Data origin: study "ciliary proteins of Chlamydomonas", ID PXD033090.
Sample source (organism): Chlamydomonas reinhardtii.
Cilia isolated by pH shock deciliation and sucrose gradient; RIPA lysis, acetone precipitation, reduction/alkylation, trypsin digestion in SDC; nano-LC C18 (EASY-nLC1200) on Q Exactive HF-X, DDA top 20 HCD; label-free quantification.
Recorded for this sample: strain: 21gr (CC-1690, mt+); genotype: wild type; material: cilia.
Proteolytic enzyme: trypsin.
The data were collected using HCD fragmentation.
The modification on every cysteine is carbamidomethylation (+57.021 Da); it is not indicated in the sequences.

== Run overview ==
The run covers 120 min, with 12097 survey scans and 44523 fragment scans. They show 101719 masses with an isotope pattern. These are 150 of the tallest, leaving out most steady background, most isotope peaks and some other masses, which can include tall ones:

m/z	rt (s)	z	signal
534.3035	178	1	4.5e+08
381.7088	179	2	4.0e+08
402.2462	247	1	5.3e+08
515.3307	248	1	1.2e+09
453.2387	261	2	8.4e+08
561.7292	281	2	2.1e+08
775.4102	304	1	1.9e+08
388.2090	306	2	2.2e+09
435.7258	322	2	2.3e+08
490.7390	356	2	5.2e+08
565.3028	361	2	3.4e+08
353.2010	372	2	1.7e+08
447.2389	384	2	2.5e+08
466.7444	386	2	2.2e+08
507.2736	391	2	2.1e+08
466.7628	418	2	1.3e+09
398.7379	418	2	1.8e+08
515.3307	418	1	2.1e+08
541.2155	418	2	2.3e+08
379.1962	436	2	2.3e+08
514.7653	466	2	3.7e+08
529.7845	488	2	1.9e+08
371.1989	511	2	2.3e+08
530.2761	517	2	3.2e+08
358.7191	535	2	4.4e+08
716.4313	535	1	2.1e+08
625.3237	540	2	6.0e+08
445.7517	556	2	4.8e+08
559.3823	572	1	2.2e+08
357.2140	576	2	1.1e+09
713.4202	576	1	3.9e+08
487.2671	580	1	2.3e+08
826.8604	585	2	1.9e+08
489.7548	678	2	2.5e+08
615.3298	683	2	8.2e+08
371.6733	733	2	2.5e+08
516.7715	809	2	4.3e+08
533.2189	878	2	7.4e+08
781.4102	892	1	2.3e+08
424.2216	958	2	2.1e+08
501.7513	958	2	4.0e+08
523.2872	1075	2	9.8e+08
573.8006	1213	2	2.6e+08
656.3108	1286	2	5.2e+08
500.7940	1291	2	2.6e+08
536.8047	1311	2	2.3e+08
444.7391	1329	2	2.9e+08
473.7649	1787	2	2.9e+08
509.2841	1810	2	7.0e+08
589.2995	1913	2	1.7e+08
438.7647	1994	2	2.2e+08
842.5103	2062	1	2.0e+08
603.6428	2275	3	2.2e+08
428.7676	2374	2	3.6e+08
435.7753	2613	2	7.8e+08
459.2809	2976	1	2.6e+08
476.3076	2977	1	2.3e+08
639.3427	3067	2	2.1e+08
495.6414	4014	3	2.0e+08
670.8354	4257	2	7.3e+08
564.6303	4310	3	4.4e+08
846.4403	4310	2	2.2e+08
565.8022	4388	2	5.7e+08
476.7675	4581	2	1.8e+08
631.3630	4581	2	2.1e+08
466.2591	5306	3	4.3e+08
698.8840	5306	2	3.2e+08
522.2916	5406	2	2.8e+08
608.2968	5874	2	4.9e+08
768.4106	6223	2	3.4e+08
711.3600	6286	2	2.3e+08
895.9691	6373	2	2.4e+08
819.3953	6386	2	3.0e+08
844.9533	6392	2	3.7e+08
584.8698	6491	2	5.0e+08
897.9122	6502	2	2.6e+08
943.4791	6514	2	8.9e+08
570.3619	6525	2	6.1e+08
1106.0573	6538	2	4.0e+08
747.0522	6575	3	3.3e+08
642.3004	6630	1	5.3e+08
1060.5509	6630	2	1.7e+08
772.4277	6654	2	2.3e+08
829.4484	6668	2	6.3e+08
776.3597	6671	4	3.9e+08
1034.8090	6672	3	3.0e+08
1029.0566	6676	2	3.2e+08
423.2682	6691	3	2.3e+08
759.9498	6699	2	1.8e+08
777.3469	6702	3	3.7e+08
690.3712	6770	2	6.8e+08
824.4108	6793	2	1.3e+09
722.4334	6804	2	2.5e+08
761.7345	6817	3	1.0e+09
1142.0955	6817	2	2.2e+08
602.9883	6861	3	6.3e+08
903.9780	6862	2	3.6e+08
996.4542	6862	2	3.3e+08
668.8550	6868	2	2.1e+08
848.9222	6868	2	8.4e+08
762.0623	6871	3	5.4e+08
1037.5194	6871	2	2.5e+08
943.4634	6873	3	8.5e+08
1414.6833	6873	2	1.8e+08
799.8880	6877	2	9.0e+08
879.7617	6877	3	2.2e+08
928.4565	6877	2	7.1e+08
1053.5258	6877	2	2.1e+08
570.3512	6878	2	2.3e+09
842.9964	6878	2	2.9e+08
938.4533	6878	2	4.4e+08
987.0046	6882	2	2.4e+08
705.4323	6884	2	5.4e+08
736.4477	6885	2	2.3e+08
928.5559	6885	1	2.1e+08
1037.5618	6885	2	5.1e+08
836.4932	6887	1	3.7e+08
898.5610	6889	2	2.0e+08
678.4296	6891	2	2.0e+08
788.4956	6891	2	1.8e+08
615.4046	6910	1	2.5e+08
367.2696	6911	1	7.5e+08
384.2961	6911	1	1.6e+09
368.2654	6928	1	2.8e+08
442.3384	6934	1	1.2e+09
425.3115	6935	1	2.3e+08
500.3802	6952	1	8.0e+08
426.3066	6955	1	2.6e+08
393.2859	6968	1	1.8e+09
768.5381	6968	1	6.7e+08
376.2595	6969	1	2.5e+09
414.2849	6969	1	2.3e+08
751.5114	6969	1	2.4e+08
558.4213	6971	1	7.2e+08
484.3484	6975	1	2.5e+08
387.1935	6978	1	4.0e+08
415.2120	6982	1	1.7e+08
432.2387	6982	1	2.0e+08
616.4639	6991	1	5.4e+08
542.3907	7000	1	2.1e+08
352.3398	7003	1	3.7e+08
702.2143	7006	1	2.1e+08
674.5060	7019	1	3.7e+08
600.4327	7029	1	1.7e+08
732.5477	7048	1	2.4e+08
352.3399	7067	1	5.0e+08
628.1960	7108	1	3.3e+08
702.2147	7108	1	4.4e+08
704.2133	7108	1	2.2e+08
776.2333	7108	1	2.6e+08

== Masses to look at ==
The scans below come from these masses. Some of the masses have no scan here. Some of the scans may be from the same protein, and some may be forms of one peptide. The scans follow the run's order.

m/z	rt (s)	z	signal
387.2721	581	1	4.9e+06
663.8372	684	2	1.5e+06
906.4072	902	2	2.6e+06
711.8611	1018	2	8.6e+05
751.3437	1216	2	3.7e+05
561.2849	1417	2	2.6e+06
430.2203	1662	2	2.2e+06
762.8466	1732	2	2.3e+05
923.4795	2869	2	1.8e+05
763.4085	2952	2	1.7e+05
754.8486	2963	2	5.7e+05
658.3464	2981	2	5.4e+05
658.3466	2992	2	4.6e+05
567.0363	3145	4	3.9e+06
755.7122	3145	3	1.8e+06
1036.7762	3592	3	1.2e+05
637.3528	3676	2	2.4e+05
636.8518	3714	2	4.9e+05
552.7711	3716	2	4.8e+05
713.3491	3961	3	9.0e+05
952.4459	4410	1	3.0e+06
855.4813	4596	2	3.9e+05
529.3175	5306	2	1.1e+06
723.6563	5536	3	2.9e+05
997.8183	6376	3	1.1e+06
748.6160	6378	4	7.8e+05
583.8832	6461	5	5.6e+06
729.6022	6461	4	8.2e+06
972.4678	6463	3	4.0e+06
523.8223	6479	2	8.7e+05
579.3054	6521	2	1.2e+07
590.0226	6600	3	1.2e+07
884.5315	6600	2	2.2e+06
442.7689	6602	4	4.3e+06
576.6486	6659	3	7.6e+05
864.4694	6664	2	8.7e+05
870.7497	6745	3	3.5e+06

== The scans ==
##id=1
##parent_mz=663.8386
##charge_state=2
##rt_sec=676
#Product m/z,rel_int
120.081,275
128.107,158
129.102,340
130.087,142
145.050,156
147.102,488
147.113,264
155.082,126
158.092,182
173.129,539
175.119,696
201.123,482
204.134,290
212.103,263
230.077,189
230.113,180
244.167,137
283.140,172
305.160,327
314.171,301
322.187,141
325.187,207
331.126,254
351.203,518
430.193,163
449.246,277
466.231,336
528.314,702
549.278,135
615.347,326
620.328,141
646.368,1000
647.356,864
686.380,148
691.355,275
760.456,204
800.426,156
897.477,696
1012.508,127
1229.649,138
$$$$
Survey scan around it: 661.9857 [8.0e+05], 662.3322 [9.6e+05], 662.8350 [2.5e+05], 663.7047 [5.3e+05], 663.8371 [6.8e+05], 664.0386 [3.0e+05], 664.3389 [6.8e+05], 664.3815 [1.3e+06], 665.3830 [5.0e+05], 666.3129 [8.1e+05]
Assignments: [(147.113, "y1 +K"), (528.314, "y5"), (615.347, "y6 +S"), (686.380, "y7 +A"), (800.426, "y8 +N"), (897.477, "y9 +P"), (449.246, "y9 2+"), (1012.508, "y10 +D"), (201.123, "b2 +VT"), (430.193, "b4 +ND"), (129.102, "y1-H2O"), (130.087, "y1-NH3"), (173.129, "a2"), (283.140, "internal-PNA"), (331.126, "internal-TND")]
ID: VTNDPNASPGNLK (confident, 99%)
Source protein: PPM-type phosphatase domain-containing protein (CHLRE_01g030200v5, A8HQG8)

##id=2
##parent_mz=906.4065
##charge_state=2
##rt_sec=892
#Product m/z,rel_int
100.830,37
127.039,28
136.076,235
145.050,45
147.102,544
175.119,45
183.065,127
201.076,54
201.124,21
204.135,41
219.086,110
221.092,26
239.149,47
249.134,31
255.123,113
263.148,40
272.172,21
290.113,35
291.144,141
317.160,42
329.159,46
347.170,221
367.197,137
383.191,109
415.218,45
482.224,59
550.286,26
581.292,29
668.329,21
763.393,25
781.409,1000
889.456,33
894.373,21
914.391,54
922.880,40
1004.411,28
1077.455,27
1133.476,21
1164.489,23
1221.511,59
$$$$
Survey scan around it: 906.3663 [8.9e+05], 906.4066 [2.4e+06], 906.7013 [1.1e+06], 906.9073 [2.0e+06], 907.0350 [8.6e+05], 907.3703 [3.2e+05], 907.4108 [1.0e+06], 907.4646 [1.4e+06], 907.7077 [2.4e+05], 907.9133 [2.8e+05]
Assignments: none made
ID: unassigned

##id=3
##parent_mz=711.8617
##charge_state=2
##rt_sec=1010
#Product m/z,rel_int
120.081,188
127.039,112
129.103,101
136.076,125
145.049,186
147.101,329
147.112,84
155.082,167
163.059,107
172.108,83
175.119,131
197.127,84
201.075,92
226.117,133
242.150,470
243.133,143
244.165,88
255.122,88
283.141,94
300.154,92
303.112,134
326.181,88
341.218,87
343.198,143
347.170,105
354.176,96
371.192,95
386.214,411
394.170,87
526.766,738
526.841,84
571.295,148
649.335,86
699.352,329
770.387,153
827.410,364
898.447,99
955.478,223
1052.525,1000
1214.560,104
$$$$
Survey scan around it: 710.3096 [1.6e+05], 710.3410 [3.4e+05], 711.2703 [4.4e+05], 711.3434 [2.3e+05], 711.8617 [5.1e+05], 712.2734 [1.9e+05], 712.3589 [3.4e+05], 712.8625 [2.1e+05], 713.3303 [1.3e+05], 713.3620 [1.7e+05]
Assignments: [(175.119, "y1 +R"), (386.214, "y4 +PGG"), (571.295, "y6 +GQ"), (699.352, "y8 +GA"), (770.387, "y9 +A"), (827.410, "y10 +G"), (898.447, "y11 +A"), (955.478, "y12 +G"), (1052.525, "y13 +P"), (526.766, "y13 2+"), (242.150, "b3 +AGL"), (371.192, "b4 +E"), (343.198, "a4"), (155.082, "internal-PG"), (226.117, "internal-QP"), (243.133, "internal-LE"), (283.141, "internal-GQP"), (300.154, "internal-GLE"), (354.176, "internal-AGQP")]
ID: AGLEPGAGAGAGQPGGR (confident, 99%)
Source protein: EF-hand domain-containing protein (CHLRE_07g314800v5, A0A2K3DIL5)

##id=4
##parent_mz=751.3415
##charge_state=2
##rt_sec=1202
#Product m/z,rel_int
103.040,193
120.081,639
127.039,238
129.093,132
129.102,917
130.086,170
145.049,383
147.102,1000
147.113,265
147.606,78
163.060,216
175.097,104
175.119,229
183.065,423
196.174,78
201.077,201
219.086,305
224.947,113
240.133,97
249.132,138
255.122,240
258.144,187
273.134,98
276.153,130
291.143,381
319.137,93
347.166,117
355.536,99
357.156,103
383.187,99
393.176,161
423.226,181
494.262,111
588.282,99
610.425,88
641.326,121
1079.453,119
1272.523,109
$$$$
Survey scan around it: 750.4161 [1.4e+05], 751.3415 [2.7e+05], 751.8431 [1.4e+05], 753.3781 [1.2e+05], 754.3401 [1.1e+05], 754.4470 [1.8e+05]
Assignments: [(147.113, "y1 +K"), (276.153, "y2 +E"), (423.226, "y3 +F"), (494.262, "y4 +A"), (641.326, "y5 +F"), (1272.523, "y10"), (1079.453, "b9"), (129.102, "y1-H2O"), (130.086, "y1-NH3"), (258.144, "y2-H2O"), (120.081, "immonium F")]
ID: KTNQDNCFAFEK (confident, 99%)
Source protein: PPM-type phosphatase domain-containing protein (CHLRE_01g030200v5, A8HQG8)

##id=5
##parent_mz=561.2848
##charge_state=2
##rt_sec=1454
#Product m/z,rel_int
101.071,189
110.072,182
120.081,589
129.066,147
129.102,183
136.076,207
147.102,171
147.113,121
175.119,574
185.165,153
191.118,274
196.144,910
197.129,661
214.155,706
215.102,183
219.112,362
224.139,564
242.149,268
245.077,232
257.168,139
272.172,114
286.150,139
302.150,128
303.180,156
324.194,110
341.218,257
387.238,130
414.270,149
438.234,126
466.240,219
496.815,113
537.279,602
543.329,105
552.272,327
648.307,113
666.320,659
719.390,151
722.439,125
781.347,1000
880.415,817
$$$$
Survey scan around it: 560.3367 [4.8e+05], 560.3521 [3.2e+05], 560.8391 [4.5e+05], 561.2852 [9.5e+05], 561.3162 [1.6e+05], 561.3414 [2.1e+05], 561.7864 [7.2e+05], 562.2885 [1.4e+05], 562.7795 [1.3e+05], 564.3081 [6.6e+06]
Assignments: [(175.119, "y1 +R"), (303.180, "y2 +Q"), (466.240, "y3 +Y"), (537.279, "y4 +A"), (666.320, "y5 +E"), (781.347, "y6 +D"), (880.415, "y7 +V"), (242.149, "b2 +QL"), (341.218, "b3 +V"), (286.150, "y2-NH3"), (648.307, "y5-H2O"), (224.139, "b2-H2O"), (324.194, "b3-NH3"), (438.234, "b4-H2O"), (101.071, "a1"), (214.155, "a2"), (215.102, "internal-VD"), (245.077, "internal-DE"), (136.076, "immonium Y")]
ID: QLVDEAYQR (confident, 99%)
Source protein: PPM-type phosphatase domain-containing protein (CHLRE_01g030200v5, A8HQG8)

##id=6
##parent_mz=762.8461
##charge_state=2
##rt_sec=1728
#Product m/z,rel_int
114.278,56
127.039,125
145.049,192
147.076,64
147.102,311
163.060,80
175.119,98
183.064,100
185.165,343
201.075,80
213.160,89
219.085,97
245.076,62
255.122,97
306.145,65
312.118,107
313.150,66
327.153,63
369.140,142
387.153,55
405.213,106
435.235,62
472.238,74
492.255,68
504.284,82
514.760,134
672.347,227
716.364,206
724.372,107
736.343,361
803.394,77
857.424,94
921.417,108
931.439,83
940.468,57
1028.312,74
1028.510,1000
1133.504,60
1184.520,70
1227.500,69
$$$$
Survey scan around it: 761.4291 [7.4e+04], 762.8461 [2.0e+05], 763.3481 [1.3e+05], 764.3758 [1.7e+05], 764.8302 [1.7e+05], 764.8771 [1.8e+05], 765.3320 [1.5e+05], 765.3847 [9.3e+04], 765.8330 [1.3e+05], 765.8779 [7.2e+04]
Assignments: [(175.119, "y1 +R"), (435.235, "y3 +PY"), (492.255, "y4 +G"), (736.343, "y6 +PM[Oxidation]"), (921.417, "y8 +GQ"), (213.160, "b2 +LV"), (672.347, "y6-CH4SO"), (857.424, "y8-CH4SO"), (1133.504, "y10-CH4SO"), (185.165, "a2")]
ID: LVDEM[Oxidation]GQPM[Oxidation]GPYR (confident, 99%)
Source protein: PPM-type phosphatase domain-containing protein (CHLRE_01g030200v5, A8HQG8)

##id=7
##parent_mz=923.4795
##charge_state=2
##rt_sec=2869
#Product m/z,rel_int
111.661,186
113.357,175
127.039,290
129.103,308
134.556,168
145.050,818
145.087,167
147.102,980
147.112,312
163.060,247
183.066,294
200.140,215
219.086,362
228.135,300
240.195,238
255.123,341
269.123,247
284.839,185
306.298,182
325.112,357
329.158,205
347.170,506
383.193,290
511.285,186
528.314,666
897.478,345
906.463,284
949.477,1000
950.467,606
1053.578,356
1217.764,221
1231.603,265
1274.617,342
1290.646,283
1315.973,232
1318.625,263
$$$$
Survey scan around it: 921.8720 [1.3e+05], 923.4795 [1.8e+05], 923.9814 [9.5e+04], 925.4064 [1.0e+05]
Against scan 1, this peptide measures about 519.28 Da heavier. Shared peaks include scan 1's y1, y5 and y9. Moved by the same mass: scan 1's b4 to 949.477 (b8 here).
Assignments: [(147.112, "y1 +K"), (528.314, "y5"), (897.478, "y9"), (949.477, "b8"), (1231.603, "b11 +PNA"), (1318.625, "b12 +S"), (129.103, "y1-H2O"), (511.285, "y5-NH3"), (1290.646, "a12"), (269.123, "internal-PGN")]
ID: RLSYVTNDPNASPGNLK (fairly confident, 90%)
Source protein: PPM-type phosphatase domain-containing protein (CHLRE_01g030200v5, A8HQG8)

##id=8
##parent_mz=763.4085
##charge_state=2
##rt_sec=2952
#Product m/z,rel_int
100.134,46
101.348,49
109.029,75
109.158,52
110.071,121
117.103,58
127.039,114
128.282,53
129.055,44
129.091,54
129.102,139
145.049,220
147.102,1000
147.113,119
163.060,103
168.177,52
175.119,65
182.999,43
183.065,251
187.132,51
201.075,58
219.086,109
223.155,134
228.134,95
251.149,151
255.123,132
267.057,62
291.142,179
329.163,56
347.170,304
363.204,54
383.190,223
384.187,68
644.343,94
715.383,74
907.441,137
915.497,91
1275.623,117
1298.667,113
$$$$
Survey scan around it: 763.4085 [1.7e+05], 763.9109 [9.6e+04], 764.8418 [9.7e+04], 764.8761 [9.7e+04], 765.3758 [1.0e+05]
Assignments: [(175.119, "y1 +R"), (644.343, "y8"), (715.383, "y9 +A"), (915.497, "y11 +SL"), (1298.667, "y15"), (228.134, "b2 +VQ")]
ID: VQPSAQSLAAGGAGVGR (fairly confident, 85%) or other (doubtful, 15%)
Source protein: Protein kinase domain-containing protein (CHLRE_06g251050v5, A0A2K3DLY4)

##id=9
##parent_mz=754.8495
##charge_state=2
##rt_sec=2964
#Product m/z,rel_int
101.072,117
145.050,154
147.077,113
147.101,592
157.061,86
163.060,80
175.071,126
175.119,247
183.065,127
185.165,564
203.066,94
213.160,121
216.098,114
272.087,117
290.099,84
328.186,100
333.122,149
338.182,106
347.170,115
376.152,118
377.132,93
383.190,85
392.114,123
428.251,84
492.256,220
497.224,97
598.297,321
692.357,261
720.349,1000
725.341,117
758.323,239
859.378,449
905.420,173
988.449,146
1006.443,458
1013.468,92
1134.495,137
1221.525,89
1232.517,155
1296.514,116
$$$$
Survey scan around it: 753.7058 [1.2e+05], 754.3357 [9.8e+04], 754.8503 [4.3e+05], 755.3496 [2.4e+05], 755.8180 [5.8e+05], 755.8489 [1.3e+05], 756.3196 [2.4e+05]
Compared with scan 6, this peptide measures about 15.99 Da lighter. Shared peaks include scan 6's b2, y1 and y4. Moved by the same mass: that scan's y6 to 720.349, y8 to 905.420.
Assignments: [(175.119, "y1 +R"), (338.182, "y2 +Y"), (492.256, "y4 +GP"), (720.349, "y6 +PM"), (905.420, "y8 +GQ"), (213.160, "b2 +LV"), (328.186, "b3 +D"), (725.341, "b7-CH4SO"), (185.165, "a2"), (333.122, "internal-M[Oxidation]GQ"), (392.114, "internal-DEM[Oxidation]"), (101.072, "immonium Q")]
ID: LVDEM[Oxidation]GQPMGPYR (confident, 99%)
Source protein: PPM-type phosphatase domain-containing protein (CHLRE_01g030200v5, A8HQG8)

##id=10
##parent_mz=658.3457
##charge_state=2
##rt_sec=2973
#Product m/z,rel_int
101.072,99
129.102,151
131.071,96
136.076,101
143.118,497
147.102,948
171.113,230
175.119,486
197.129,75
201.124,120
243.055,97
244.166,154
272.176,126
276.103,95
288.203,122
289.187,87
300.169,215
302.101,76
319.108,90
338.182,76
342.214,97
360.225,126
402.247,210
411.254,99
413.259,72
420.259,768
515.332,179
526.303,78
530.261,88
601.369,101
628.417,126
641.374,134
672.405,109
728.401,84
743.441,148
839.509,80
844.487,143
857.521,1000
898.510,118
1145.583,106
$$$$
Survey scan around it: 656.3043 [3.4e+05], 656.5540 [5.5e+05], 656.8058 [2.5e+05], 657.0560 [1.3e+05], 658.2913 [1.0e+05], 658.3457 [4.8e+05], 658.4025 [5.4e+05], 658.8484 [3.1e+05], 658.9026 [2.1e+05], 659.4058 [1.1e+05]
Assignments: [(289.187, "y3 +AAK"), (360.225, "y4 +A"), (601.369, "y7 +GAI"), (672.405, "y8 +A"), (743.441, "y9 +A"), (844.487, "y10 +T"), (1145.583, "y13 +DDA"), (171.113, "b2 +AV"), (129.102, "y1-H2O"), (201.124, "y2-NH3"), (342.214, "y4-H2O"), (143.118, "a2"), (302.101, "internal-DDA")]
ID: AVDDATAAGAIAAAK (confident, 99%)
Source protein: EF-hand domain-containing protein (CHLRE_07g314800v5, A0A2K3DIL5)

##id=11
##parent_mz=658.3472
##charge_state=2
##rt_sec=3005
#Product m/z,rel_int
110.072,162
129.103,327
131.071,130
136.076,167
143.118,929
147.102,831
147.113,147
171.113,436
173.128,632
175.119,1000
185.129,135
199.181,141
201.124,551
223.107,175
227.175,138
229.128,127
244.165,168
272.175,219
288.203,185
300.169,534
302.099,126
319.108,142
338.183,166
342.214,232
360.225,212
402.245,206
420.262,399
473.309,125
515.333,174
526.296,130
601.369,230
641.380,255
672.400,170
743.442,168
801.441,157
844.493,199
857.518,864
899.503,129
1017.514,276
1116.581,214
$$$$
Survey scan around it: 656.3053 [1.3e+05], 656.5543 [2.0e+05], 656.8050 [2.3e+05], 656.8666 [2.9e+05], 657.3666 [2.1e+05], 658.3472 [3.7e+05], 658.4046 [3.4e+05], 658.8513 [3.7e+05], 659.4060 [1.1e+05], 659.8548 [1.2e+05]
Same precursor as scan 10. Recurring here: scan 10's b2, y4, y7, y8, y9 and y10.
Assignments: [(147.113, "y1 +K"), (360.225, "y4 +AAA"), (473.309, "y5 +I"), (601.369, "y7 +GA"), (672.400, "y8 +A"), (743.442, "y9 +A"), (844.493, "y10 +T"), (171.113, "b2 +AV"), (129.103, "y1-H2O"), (201.124, "y2-NH3"), (342.214, "y4-H2O"), (143.118, "a2"), (302.099, "internal-DDA")]
ID: AVDDATAAGAIAAAK (confident, 99%)
Source protein: EF-hand domain-containing protein (CHLRE_07g314800v5, A0A2K3DIL5)

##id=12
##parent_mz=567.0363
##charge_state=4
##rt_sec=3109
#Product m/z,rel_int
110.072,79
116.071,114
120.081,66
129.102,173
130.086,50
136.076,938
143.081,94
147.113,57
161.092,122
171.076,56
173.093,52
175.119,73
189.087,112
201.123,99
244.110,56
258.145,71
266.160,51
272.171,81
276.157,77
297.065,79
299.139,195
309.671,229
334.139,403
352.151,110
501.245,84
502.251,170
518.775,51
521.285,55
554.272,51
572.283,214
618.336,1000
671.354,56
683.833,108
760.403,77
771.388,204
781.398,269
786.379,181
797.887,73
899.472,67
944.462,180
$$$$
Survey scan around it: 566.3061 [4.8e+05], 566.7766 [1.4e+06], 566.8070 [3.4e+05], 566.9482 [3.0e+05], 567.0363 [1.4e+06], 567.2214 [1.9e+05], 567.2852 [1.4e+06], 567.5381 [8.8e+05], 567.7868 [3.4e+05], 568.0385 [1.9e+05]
Assignments: [(147.113, "y1 +K"), (276.157, "y2 +E"), (502.251, "y4 +PE"), (771.388, "y7 +PTA"), (518.775, "y9 2+ +HK"), (797.887, "y14 2+"), (501.245, "b4"), (572.283, "b5 +A"), (671.354, "b6 +V"), (786.379, "b7 +D"), (129.102, "y1-H2O"), (130.086, "y1-NH3"), (258.145, "y2-H2O"), (554.272, "b5-H2O"), (110.072, "immonium H")]
ID: KGWEAVDLTNDHKPTAPEEK (confident, 99%)
Source protein: PPM-type phosphatase domain-containing protein (CHLRE_01g030200v5, A8HQG8)
Probably mixed in: STYYPAFQR, 2+, precursor 566.78. Ions: y1 175.119, b2 189.087, b3 352.151, y4 521.285, y5 618.336, y6 781.398, y7 944.462

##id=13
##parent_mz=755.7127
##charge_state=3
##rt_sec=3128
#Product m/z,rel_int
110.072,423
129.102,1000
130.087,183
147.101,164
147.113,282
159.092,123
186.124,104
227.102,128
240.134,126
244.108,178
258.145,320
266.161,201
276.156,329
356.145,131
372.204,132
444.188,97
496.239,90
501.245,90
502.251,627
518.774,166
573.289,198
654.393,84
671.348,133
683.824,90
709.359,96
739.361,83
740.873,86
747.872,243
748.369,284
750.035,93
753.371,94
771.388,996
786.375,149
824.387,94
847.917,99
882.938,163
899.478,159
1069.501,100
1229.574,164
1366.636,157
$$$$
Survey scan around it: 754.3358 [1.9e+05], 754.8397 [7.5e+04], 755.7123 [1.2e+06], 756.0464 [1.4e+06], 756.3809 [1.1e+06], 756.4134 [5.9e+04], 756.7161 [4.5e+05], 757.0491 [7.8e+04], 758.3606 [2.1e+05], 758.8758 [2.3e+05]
Same neutral mass as scan 12, at another charge and at about the same time. The peaks in common include scan 12's b4, b6, b7, y1, y2, y4, y7 and y9 2+.
Assignments: [(147.113, "y1 +K"), (276.156, "y2 +E"), (502.251, "y4 +PE"), (573.289, "y5 +A"), (771.388, "y7 +PT"), (518.774, "y9 2+ +HK"), (882.938, "y16 2+"), (186.124, "b2 +KG"), (372.204, "b3 +W"), (501.245, "b4 +E"), (671.348, "b6 +AV"), (786.375, "b7 +D"), (1229.574, "b11"), (1366.636, "b12 +H"), (683.824, "b12 2+"), (747.872, "b13 2+ +K"), (129.102, "y1-H2O"), (130.087, "y1-NH3"), (258.145, "y2-H2O"), (753.371, "y7-H2O"), (739.361, "b13-NH3 2+"), (750.035, "precursor-NH3 3+"), (227.102, "internal-PE"), (244.108, "internal-GW"), (266.161, "internal-HK"), (356.145, "internal-PEE"), (444.188, "internal-GWEA"), (496.239, "internal-PTAPE"), (110.072, "immonium H"), (159.092, "immonium W"), (748.369, "b13 2+ 13C")]
ID: KGWEAVDLTNDHKPTAPEEK (confident, 99%)
Source protein: PPM-type phosphatase domain-containing protein (CHLRE_01g030200v5, A8HQG8)

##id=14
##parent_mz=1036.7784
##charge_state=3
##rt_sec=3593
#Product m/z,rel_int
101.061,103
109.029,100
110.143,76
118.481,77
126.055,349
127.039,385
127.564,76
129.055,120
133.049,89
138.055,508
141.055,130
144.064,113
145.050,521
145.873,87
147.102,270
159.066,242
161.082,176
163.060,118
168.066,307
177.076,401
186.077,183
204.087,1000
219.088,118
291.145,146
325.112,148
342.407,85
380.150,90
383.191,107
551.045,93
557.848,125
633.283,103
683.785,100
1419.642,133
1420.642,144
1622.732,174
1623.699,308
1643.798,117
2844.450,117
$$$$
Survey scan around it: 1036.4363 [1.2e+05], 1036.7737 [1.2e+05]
Assignments: none made
ID: unknown

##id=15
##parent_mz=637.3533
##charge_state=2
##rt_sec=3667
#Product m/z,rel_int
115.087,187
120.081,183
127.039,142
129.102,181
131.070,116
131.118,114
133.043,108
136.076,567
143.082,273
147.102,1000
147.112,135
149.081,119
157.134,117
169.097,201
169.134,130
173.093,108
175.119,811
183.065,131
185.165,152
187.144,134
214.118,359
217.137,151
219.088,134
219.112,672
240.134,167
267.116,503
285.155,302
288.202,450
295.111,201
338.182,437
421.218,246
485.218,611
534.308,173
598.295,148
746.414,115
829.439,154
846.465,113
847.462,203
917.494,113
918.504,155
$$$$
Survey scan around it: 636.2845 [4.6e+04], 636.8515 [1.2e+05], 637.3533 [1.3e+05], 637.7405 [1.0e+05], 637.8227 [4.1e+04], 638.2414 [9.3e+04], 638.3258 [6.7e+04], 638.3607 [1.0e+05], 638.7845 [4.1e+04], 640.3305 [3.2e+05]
Assignments: [(175.119, "y1 +R"), (288.202, "y2 +L"), (846.465, "y8"), (917.494, "y9 +A"), (143.082, "b2 +AA"), (214.118, "b3 +A"), (285.155, "b4 +A"), (829.439, "y8-NH3"), (338.182, "b5-H2O"), (115.087, "a2"), (847.462, "y8 13C"), (918.504, "y9 13C")]
ID: AAAAAATAAVTDLR selected as M+1 (confident, 99%)
Source protein: EF-hand domain-containing protein (CHLRE_07g314800v5, A0A2K3DIL5)

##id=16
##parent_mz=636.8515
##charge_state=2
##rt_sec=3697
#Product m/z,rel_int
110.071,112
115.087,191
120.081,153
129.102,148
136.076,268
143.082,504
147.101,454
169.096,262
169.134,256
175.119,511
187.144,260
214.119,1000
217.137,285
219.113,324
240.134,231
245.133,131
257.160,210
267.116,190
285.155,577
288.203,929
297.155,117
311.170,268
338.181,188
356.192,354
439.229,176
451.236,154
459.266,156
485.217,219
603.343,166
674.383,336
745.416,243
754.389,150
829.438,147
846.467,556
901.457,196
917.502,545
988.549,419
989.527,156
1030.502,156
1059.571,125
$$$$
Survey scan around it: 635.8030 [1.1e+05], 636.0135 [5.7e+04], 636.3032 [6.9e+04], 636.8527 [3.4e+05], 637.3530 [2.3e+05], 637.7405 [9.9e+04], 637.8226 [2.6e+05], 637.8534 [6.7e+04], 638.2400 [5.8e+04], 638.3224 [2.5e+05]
Assignments: [(175.119, "y1 +R"), (288.203, "y2 +L"), (603.343, "y5 +VTD"), (674.383, "y6 +A"), (745.416, "y7 +A"), (846.467, "y8 +T"), (917.502, "y9 +A"), (988.549, "y10 +A"), (1059.571, "y11 +A"), (143.082, "b2 +AA"), (214.119, "b3 +A"), (285.155, "b4 +A"), (356.192, "b5 +A"), (829.438, "y8-NH3"), (338.181, "b5-H2O"), (115.087, "a2"), (257.160, "a4")]
ID: AAAAAATAAVTDLR (confident, 99%)
Source protein: EF-hand domain-containing protein (CHLRE_07g314800v5, A0A2K3DIL5)

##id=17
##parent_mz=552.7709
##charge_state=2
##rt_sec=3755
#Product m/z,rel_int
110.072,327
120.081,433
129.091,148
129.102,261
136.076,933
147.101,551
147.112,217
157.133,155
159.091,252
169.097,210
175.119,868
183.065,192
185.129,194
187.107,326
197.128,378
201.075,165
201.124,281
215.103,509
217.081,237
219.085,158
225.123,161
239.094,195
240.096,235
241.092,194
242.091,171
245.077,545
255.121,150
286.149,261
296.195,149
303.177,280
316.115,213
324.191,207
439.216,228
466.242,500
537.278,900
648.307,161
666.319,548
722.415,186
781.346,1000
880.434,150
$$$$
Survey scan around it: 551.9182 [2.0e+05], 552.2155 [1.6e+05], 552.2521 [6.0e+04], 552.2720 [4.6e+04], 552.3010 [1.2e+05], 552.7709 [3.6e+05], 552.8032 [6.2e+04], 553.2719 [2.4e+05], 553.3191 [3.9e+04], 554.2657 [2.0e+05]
Relative to scan 5, this peptide measures about 17.03 Da lighter. The peaks in common include scan 5's y1, y2, y3, y4, y5 and y6. Shifted by that mass: that scan's b2 to 225.123, b3 to 324.191.
Assignments: [(175.119, "y1 +R"), (303.177, "y2 +Q"), (466.242, "y3 +Y"), (537.278, "y4 +A"), (666.319, "y5 +E"), (781.346, "y6 +D"), (225.123, "b2 +[Gln->pyro-Glu]-QL"), (324.191, "b3 +V"), (439.216, "b4 +D"), (286.149, "y2-NH3"), (648.307, "y5-H2O"), (197.128, "a2"), (296.195, "a3"), (187.107, "internal-VD-CO"), (215.103, "internal-VD"), (217.081, "internal-DE-CO"), (245.077, "internal-DE"), (316.115, "internal-DEA"), (136.076, "immonium Y")]
ID: [Gln->pyro-Glu]-QLVDEAYQR (confident, 99%)
Source protein: PPM-type phosphatase domain-containing protein (CHLRE_01g030200v5, A8HQG8)

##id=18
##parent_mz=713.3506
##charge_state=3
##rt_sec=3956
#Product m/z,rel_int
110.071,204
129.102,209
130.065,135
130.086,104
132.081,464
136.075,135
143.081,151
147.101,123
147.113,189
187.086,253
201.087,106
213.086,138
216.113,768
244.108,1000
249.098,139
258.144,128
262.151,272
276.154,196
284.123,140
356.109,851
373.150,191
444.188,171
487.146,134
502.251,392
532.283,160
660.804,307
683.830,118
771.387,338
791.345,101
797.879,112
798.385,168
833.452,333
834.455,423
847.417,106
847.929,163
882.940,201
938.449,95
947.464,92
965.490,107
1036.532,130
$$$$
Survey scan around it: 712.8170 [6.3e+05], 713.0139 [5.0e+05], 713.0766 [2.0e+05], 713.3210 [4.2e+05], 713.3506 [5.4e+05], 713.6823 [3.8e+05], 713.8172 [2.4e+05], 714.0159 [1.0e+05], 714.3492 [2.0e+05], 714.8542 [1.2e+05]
Assignments: [(147.113, "y1 +K"), (276.154, "y2 +E"), (502.251, "y4 +PE"), (771.387, "y7 +PTA"), (1036.532, "y9 +HK"), (797.879, "y14 2+"), (847.417, "y15 2+ +V"), (882.940, "y16 2+ +A"), (947.464, "y17 2+ +E"), (244.108, "b2 +GW"), (373.150, "b3 +E"), (444.188, "b4 +A"), (683.830, "b12 2+"), (129.102, "y1-H2O"), (130.086, "y1-NH3"), (258.144, "y2-H2O"), (938.449, "y17-H2O 2+"), (216.113, "a2"), (201.087, "internal-EA"), (110.071, "immonium H"), (798.385, "y14 2+ 13C")]
ID: GWEAVDLTNDHKPTAPEEK selected as M+1 (confident, 99%)
Source protein: PPM-type phosphatase domain-containing protein (CHLRE_01g030200v5, A8HQG8)

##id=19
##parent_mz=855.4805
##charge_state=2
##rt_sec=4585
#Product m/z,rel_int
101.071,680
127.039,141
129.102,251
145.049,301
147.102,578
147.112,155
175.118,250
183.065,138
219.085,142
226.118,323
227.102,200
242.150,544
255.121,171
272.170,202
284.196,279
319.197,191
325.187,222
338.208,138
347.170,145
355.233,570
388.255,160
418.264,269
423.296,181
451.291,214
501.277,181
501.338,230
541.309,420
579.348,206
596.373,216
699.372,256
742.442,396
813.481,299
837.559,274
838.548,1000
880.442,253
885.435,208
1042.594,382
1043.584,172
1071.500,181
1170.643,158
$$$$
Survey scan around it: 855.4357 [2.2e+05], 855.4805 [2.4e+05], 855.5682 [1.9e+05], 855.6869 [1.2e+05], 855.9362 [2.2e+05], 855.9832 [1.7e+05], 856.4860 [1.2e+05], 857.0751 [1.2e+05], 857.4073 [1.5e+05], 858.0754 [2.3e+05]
Assignments: [(147.112, "y1 +K"), (319.197, "y3 +AT"), (418.264, "y4 +V"), (742.442, "y7 +PQV"), (813.481, "y8 +A"), (1042.594, "y11 +GTA"), (1170.643, "y12 +Q"), (284.196, "b3 +LGL"), (355.233, "b4 +A"), (129.102, "y1-H2O"), (880.442, "b10-NH3"), (242.150, "internal-GLA"), (325.187, "internal-PQV"), (101.071, "immonium Q")]
ID: LGLAGQQGTAAPQVVATK (confident, 99%)
Source protein: EF-hand domain-containing protein (CHLRE_07g314800v5, A0A2K3DIL5)

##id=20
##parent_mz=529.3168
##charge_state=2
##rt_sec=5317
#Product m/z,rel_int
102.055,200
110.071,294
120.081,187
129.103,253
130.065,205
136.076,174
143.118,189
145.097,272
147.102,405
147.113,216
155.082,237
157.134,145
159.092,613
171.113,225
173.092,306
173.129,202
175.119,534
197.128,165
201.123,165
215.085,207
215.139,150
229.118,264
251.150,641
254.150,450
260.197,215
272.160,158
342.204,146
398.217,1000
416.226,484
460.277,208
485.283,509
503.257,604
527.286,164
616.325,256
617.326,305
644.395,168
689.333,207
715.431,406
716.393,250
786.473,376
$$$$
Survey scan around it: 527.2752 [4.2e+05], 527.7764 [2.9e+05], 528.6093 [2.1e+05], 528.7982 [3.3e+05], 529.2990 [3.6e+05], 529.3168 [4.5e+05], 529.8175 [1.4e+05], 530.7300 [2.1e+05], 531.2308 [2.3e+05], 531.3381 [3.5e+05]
Assignments: [(147.113, "y1 +K"), (260.197, "y2 +I"), (460.277, "y4 +AE"), (644.395, "y6 +AL"), (715.431, "y7 +A"), (786.473, "y8 +A"), (173.092, "b2 +AT"), (272.160, "b3 +V"), (129.103, "y1-H2O"), (485.283, "y10-NH3 2+"), (155.082, "b2-H2O"), (254.150, "b3-H2O"), (145.097, "a2"), (102.055, "immonium E")]
ID: ATVAAALAEIK (confident, 99%)
Source protein: EF-hand domain-containing protein (CHLRE_07g314800v5, A0A2K3DIL5)

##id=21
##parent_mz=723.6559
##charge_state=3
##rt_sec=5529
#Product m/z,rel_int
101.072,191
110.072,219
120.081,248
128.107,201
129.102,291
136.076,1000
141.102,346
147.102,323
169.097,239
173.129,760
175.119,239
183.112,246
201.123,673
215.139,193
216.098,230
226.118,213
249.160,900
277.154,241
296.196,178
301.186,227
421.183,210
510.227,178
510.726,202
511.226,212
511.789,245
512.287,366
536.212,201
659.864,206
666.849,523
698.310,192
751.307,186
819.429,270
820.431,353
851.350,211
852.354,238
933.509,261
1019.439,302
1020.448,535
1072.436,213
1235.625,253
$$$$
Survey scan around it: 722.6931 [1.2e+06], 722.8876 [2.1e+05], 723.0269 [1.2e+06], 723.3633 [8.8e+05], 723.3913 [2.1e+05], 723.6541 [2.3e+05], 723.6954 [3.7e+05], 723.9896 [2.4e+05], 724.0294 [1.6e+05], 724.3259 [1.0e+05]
Assignments: [(698.310, "y7"), (1072.436, "y11"), (277.154, "b2 +YI"), (249.160, "a2"), (101.072, "immonium Q"), (110.072, "immonium H"), (120.081, "immonium F"), (136.076, "immonium Y")]
ID: YITEDQSLFGAMDGHGPHGH (tentative, 60%) or other (tentative, 40%)
Source protein: PPM-type phosphatase domain-containing protein (CHLRE_01g030200v5, A8HQG8), if the peptide is right

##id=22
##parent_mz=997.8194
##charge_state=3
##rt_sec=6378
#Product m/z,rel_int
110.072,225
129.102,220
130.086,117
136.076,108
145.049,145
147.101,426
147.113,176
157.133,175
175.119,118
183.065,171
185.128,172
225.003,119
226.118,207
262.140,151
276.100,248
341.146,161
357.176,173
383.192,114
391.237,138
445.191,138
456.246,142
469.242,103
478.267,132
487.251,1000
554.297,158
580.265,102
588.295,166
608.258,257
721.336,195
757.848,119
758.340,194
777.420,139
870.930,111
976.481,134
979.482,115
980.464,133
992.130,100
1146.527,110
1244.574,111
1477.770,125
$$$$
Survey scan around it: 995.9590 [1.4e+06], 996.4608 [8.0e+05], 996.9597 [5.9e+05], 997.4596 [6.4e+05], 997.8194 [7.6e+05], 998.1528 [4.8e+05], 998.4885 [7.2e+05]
Assignments: [(147.113, "y1 +K"), (262.140, "y2 +D"), (487.251, "y4 +PQ"), (588.295, "y5 +T"), (757.848, "y13 2+"), (185.128, "b2 +AL"), (357.176, "b4 +GD"), (456.246, "b5 +V"), (777.420, "b8 +LAH"), (1477.770, "b15"), (129.102, "y1-H2O"), (130.086, "y1-NH3"), (469.242, "y4-H2O"), (1244.574, "b24-NH3 2+"), (157.133, "a2"), (976.481, "precursor-CH4SO 3+"), (226.118, "internal-PQ"), (341.146, "internal-PQD"), (110.072, "immonium H")]
ID: ALGDVLAHQVGVTSEPDHSTM[Oxidation]ELTPQDK (fairly confident, 90%)
Source protein: PPM-type phosphatase domain-containing protein (CHLRE_01g030200v5, A8HQG8)

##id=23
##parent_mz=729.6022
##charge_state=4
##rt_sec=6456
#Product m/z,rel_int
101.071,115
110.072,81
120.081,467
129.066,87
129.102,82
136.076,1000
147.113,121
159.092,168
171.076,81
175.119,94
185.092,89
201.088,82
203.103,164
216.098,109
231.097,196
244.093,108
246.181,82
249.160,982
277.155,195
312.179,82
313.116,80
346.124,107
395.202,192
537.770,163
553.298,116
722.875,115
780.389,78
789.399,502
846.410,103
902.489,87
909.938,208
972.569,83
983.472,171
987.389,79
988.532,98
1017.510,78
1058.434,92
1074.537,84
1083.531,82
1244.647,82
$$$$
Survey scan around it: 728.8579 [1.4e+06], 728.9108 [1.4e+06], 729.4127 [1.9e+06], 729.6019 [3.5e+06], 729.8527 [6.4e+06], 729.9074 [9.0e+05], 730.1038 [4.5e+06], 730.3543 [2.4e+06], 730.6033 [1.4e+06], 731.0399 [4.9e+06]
Assignments: [(147.113, "y1 +K"), (246.181, "y2 +V"), (553.298, "y5 +SGY"), (722.875, "y14 2+"), (780.389, "y15 2+ +D"), (909.938, "y18 2+ +GAM"), (983.472, "y19 2+ +F"), (1083.531, "y21 2+ +SL"), (277.155, "b2 +YI"), (129.102, "y1-H2O"), (249.160, "a2"), (129.066, "internal-GA"), (203.103, "internal-TE-CO"), (216.098, "internal-QS"), (231.097, "internal-TE"), (244.093, "internal-DQ"), (346.124, "internal-TED"), (101.071, "immonium Q"), (110.072, "immonium H"), (120.081, "immonium F"), (136.076, "immonium Y")]
ID: YITEDQSLFGAMDGHGPHGHLVSGYVK (fairly confident, 90%)
Source protein: PPM-type phosphatase domain-containing protein (CHLRE_01g030200v5, A8HQG8)

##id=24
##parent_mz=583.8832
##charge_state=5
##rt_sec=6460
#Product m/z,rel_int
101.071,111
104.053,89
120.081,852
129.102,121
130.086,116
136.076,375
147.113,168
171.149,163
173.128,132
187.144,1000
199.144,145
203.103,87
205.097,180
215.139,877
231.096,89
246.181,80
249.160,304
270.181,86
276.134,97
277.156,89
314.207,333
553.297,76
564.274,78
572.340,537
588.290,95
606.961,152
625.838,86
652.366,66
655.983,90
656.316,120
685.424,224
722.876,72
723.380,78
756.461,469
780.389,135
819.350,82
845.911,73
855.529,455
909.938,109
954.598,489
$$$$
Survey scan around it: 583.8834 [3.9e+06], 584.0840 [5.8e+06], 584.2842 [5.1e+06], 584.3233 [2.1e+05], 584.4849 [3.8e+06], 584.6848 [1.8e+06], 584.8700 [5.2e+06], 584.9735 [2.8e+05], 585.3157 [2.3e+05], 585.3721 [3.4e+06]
The same neutral mass as scan 23, at another charge and at about the same time. Shared peaks include that scan's b2, y1, y2, y5, y14 2+, y15 2+ and y18 2+.
Assignments: [(147.113, "y1 +K"), (246.181, "y2 +V"), (553.297, "y5 +SGY"), (652.366, "y6 +V"), (625.838, "y12 2+"), (722.876, "y14 2+ +GH"), (780.389, "y15 2+ +D"), (845.911, "y16 2+ +M"), (564.274, "y16 3+"), (909.938, "y18 2+ +GA"), (606.961, "y18 3+"), (655.983, "y19 3+ +F"), (277.156, "b2 +YI"), (129.102, "y1-H2O"), (130.086, "y1-NH3"), (819.350, "b7-H2O"), (249.160, "a2"), (276.134, "internal-FGA"), (101.071, "immonium Q"), (104.053, "immonium M"), (120.081, "immonium F"), (136.076, "immonium Y"), (656.316, "y19 3+ 13C"), (723.380, "y14 2+ 13C")]
ID: YITEDQSLFGAMDGHGPHGHLVSGYVK (fairly confident, 90%)
Source protein: PPM-type phosphatase domain-containing protein (CHLRE_01g030200v5, A8HQG8)
Probably mixed in: TIVVALPIQSK, 2+, precursor 584.87. Ions: b2 215.139, b3 314.207, y5 572.340, y6 685.424, y7 756.461, y8 855.529, y9 954.598

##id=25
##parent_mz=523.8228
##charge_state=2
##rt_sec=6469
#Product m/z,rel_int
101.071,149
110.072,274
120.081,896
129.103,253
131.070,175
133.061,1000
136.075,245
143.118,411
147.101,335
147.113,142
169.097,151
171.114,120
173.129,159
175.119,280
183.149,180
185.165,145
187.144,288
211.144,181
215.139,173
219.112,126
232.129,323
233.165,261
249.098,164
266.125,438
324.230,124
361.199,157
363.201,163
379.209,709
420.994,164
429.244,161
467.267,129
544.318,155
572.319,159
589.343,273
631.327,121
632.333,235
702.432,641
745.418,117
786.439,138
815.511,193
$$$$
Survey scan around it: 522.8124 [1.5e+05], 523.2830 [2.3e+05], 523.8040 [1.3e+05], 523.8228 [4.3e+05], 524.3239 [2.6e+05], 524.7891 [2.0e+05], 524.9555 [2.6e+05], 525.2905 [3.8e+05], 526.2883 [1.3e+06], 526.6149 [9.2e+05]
Assignments: [(133.061, "y1 +N"), (232.129, "y2 +V"), (266.125, "b2 +QH"), (379.209, "b3 +L"), (589.343, "b5 +PI"), (702.432, "b6 +I"), (815.511, "b7 +L"), (249.098, "b2-NH3"), (361.199, "b3-H2O"), (572.319, "b5-NH3"), (101.071, "a1"), (183.149, "internal-LP-CO"), (211.144, "internal-LP"), (324.230, "internal-LPI"), (110.072, "immonium H")]
ID: QHLPIILVN (confident, 99%)
Source protein: PPM-type phosphatase domain-containing protein (CHLRE_01g030200v5, A8HQG8)

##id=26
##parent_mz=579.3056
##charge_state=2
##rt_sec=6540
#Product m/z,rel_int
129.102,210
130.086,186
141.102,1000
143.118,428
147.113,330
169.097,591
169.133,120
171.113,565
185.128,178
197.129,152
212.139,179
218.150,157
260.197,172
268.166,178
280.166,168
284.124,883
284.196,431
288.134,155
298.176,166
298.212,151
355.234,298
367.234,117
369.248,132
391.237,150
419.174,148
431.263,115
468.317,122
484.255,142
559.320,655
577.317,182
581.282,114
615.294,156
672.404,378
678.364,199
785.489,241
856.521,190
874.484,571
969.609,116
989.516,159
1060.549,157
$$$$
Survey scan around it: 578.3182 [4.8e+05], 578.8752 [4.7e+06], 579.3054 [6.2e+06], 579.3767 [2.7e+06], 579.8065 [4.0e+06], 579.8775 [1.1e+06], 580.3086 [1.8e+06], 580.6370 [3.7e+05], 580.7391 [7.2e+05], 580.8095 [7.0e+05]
Assignments: none made
ID: unidentified

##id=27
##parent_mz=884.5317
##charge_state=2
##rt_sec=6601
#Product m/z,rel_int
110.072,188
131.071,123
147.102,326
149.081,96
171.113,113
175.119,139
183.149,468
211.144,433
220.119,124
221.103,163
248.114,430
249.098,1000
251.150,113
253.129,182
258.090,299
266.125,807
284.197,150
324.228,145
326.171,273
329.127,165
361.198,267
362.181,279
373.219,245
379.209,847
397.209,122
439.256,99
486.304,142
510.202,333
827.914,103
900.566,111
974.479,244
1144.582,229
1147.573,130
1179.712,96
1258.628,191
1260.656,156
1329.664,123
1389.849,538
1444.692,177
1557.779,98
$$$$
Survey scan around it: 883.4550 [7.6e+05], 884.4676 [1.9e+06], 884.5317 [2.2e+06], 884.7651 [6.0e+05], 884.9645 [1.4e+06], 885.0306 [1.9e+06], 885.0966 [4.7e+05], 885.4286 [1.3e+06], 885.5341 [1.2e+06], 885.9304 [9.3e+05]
Assignments: [(1179.712, "y10"), (1389.849, "y12 +PI"), (266.125, "b2 +QH"), (379.209, "b3 +L"), (248.114, "b2-H2O"), (249.098, "b2-NH3"), (361.198, "b3-H2O"), (362.181, "b3-NH3"), (251.150, "internal-HL"), (110.072, "immonium H")]
ID: QHLPIILVNHLTLEK (tentative, 60%) or other (tentative, 40%)
Source protein: PPM-type phosphatase domain-containing protein (CHLRE_01g030200v5, A8HQG8), if the peptide is right
Probably mixed in: LPLDANGLTEEELPTR, 2+, precursor 884.47. Ions: y1 175.119, b2 211.144, b3 324.228, y3 373.219, b4 439.256, y4 486.304, y8 974.479, y10 1144.582, y11 1258.628, y12 1329.664, y13 1444.692, y14 1557.779

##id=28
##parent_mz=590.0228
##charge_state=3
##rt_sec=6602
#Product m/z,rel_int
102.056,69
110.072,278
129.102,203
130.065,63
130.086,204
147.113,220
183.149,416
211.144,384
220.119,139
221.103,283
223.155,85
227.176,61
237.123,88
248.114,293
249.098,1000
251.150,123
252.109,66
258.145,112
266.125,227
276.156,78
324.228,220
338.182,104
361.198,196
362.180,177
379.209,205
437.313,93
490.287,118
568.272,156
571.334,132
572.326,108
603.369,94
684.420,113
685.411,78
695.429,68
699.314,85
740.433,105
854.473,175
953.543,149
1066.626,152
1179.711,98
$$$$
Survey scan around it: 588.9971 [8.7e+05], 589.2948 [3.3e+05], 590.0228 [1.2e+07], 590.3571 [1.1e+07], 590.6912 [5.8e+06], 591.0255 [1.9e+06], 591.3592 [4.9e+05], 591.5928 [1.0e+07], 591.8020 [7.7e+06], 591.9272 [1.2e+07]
Compared with scan 25, the neutral mass is about 721.42 Da heavier. The peaks in common include that scan's b2 and b3. Moved by the same mass: scan 25's y1 to 854.473 (y7 here), y2 to 953.543 (y8 here).
Assignments: [(147.113, "y1 +K"), (276.156, "y2 +E"), (490.287, "y4 +TL"), (603.369, "y5 +L"), (740.433, "y6 +H"), (854.473, "y7 +N"), (953.543, "y8 +V"), (1066.626, "y9 +L"), (1179.711, "y10 +I"), (695.429, "y12 2+ +PI"), (266.125, "b2 +QH"), (379.209, "b3 +L"), (129.102, "y1-H2O"), (130.086, "y1-NH3"), (258.145, "y2-H2O"), (248.114, "b2-H2O"), (249.098, "b2-NH3"), (361.198, "b3-H2O"), (362.180, "b3-NH3"), (571.334, "b5-H2O"), (684.420, "b6-H2O"), (183.149, "internal-LP-CO"), (211.144, "internal-LP"), (223.155, "internal-HL-CO"), (227.176, "internal-II"), (251.150, "internal-HL"), (252.109, "internal-NH"), (324.228, "internal-LPI"), (437.313, "internal-LPII"), (102.056, "immonium E"), (110.072, "immonium H")]
ID: QHLPIILVNHLTLEK (confident, 99%)
Source protein: PPM-type phosphatase domain-containing protein (CHLRE_01g030200v5, A8HQG8)

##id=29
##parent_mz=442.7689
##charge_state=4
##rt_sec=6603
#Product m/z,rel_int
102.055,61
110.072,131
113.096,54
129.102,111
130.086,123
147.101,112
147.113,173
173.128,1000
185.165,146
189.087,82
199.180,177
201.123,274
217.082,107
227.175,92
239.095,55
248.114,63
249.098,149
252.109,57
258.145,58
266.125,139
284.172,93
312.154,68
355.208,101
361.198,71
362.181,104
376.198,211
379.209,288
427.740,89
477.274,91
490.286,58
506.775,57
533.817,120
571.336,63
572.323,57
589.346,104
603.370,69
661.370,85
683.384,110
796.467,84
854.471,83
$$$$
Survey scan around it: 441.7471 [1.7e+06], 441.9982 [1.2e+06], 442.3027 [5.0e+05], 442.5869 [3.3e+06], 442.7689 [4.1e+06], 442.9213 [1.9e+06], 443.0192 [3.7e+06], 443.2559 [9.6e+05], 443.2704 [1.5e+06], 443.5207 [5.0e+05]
The same neutral mass as scan 28, in a different charge state and at about the same time. The peaks in common include scan 28's b2, b3, y1, y4, y5 and y7.
Assignments: [(147.113, "y1 +K"), (490.286, "y4 +TLE"), (603.370, "y5 +L"), (854.471, "y7 +NH"), (427.740, "y7 2+"), (477.274, "y8 2+ +V"), (533.817, "y9 2+ +L"), (266.125, "b2 +QH"), (379.209, "b3 +L"), (589.346, "b5 +PI"), (129.102, "y1-H2O"), (130.086, "y1-NH3"), (258.145, "y2-H2O"), (248.114, "b2-H2O"), (249.098, "b2-NH3"), (361.198, "b3-H2O"), (362.181, "b3-NH3"), (571.336, "b5-H2O"), (572.323, "b5-NH3"), (102.055, "immonium E"), (110.072, "immonium H")]
ID: QHLPIILVNHLTLEK (confident, 99%)
Source protein: PPM-type phosphatase domain-containing protein (CHLRE_01g030200v5, A8HQG8)

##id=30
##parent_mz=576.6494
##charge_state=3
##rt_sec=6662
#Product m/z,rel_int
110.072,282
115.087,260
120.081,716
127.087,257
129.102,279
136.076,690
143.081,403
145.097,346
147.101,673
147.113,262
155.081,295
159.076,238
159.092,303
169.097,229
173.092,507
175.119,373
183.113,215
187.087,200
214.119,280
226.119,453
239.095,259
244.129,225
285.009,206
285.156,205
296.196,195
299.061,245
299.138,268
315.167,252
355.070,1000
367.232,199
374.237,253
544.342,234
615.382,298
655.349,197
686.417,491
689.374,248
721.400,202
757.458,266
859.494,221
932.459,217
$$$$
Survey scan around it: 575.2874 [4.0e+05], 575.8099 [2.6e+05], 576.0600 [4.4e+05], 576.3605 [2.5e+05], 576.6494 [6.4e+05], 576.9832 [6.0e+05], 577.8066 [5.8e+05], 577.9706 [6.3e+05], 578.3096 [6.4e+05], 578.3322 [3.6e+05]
Assignments: [(147.113, "y1 +K"), (374.237, "y4 +GAV"), (544.342, "y6 +AV"), (615.382, "y7 +A"), (686.417, "y8 +A"), (757.458, "y9 +A"), (173.092, "b2 +AT"), (244.129, "b3 +A"), (315.167, "b4 +A"), (129.102, "y1-H2O"), (155.081, "b2-H2O"), (226.119, "b3-H2O"), (145.097, "a2"), (214.119, "internal-AAA"), (285.156, "internal-AAAA")]
ID: ATAAAAAAEAATAAAAVGAVK (fairly confident, 90%)
Source protein: EF-hand domain-containing protein (CHLRE_07g314800v5, A0A2K3DIL5)

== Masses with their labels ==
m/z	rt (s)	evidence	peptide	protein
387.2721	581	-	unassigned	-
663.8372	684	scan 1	VTNDPNASPGNLK	PPM-type phosphatase domain-containing protein (A8HQG8)
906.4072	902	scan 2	unassigned	-
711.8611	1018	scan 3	AGLEPGAGAGAGQPGGR	EF-hand domain-containing protein (A0A2K3DIL5)
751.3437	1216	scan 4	KTNQDNCFAFEK	PPM-type phosphatase domain-containing protein (A8HQG8)
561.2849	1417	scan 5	QLVDEAYQR	PPM-type phosphatase domain-containing protein (A8HQG8)
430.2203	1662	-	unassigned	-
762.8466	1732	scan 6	LVDEM[Oxidation]GQPM[Oxidation]GPYR	PPM-type phosphatase domain-containing protein (A8HQG8)
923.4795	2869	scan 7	RLSYVTNDPNASPGNLK	PPM-type phosphatase domain-containing protein (A8HQG8)
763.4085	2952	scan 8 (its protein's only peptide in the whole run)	VQPSAQSLAAGGAGVGR	Protein kinase domain-containing protein (A0A2K3DLY4) (rests on one peptide)
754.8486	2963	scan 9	LVDEM[Oxidation]GQPMGPYR	PPM-type phosphatase domain-containing protein (A8HQG8)
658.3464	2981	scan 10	AVDDATAAGAIAAAK	EF-hand domain-containing protein (A0A2K3DIL5)
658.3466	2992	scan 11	AVDDATAAGAIAAAK	EF-hand domain-containing protein (A0A2K3DIL5)
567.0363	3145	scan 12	KGWEAVDLTNDHKPTAPEEK	PPM-type phosphatase domain-containing protein (A8HQG8)
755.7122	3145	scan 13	KGWEAVDLTNDHKPTAPEEK	PPM-type phosphatase domain-containing protein (A8HQG8)
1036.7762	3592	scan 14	unassigned	-
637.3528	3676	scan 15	AAAAAATAAVTDLR selected as M+1	EF-hand domain-containing protein (A0A2K3DIL5)
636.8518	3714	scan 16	AAAAAATAAVTDLR	EF-hand domain-containing protein (A0A2K3DIL5)
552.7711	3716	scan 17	[Gln->pyro-Glu]-QLVDEAYQR	PPM-type phosphatase domain-containing protein (A8HQG8)
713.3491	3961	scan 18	GWEAVDLTNDHKPTAPEEK selected as M+1	PPM-type phosphatase domain-containing protein (A8HQG8)
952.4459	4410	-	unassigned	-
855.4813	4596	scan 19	LGLAGQQGTAAPQVVATK	EF-hand domain-containing protein (A0A2K3DIL5)
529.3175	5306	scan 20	ATVAAALAEIK	EF-hand domain-containing protein (A0A2K3DIL5)
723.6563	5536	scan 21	YITEDQSLFGAMDGHGPHGH (uncertain)	PPM-type phosphatase domain-containing protein (A8HQG8), if the peptide is right
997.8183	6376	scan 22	ALGDVLAHQVGVTSEPDHSTM[Oxidation]ELTPQDK	PPM-type phosphatase domain-containing protein (A8HQG8)
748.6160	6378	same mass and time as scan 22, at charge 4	ALGDVLAHQVGVTSEPDHSTM[Oxidation]ELTPQDK	PPM-type phosphatase domain-containing protein (A8HQG8)
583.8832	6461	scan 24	YITEDQSLFGAMDGHGPHGHLVSGYVK	PPM-type phosphatase domain-containing protein (A8HQG8)
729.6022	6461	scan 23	YITEDQSLFGAMDGHGPHGHLVSGYVK	PPM-type phosphatase domain-containing protein (A8HQG8)
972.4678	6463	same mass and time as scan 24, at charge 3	YITEDQSLFGAMDGHGPHGHLVSGYVK	PPM-type phosphatase domain-containing protein (A8HQG8)
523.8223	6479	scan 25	QHLPIILVN	PPM-type phosphatase domain-containing protein (A8HQG8)
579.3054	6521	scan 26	unassigned	-
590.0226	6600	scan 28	QHLPIILVNHLTLEK	PPM-type phosphatase domain-containing protein (A8HQG8)
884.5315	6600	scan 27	QHLPIILVNHLTLEK (uncertain)	PPM-type phosphatase domain-containing protein (A8HQG8), if the peptide is right
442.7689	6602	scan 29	QHLPIILVNHLTLEK	PPM-type phosphatase domain-containing protein (A8HQG8)
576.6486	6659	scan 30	ATAAAAAAEAATAAAAVGAVK	EF-hand domain-containing protein (A0A2K3DIL5)
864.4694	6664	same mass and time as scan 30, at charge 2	ATAAAAAAEAATAAAAVGAVK	EF-hand domain-containing protein (A0A2K3DIL5)
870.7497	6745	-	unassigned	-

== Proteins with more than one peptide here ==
- Scans 1, 4, 5, 6, 7, 9, 12, 13, 17, 18, 22, 23, 24, 25, 28 and 29: 11 peptides of PPM-type phosphatase domain-containing protein (CHLRE_01g030200v5, A8HQG8). These scans cover residues 92-108, 161-214, 273-292, 305-317, 333-360 and 394-402 of its 424 residues. Scans 21 and 27 may belong here too.
- Scans 3, 10, 11, 15, 16, 19, 20 and 30: 6 peptides of EF-hand domain-containing protein (CHLRE_07g314800v5, A0A2K3DIL5). These scans cover residues 750-767, 873-883, 897-925, 1270-1290 and 1921-1937 of its 2147 residues.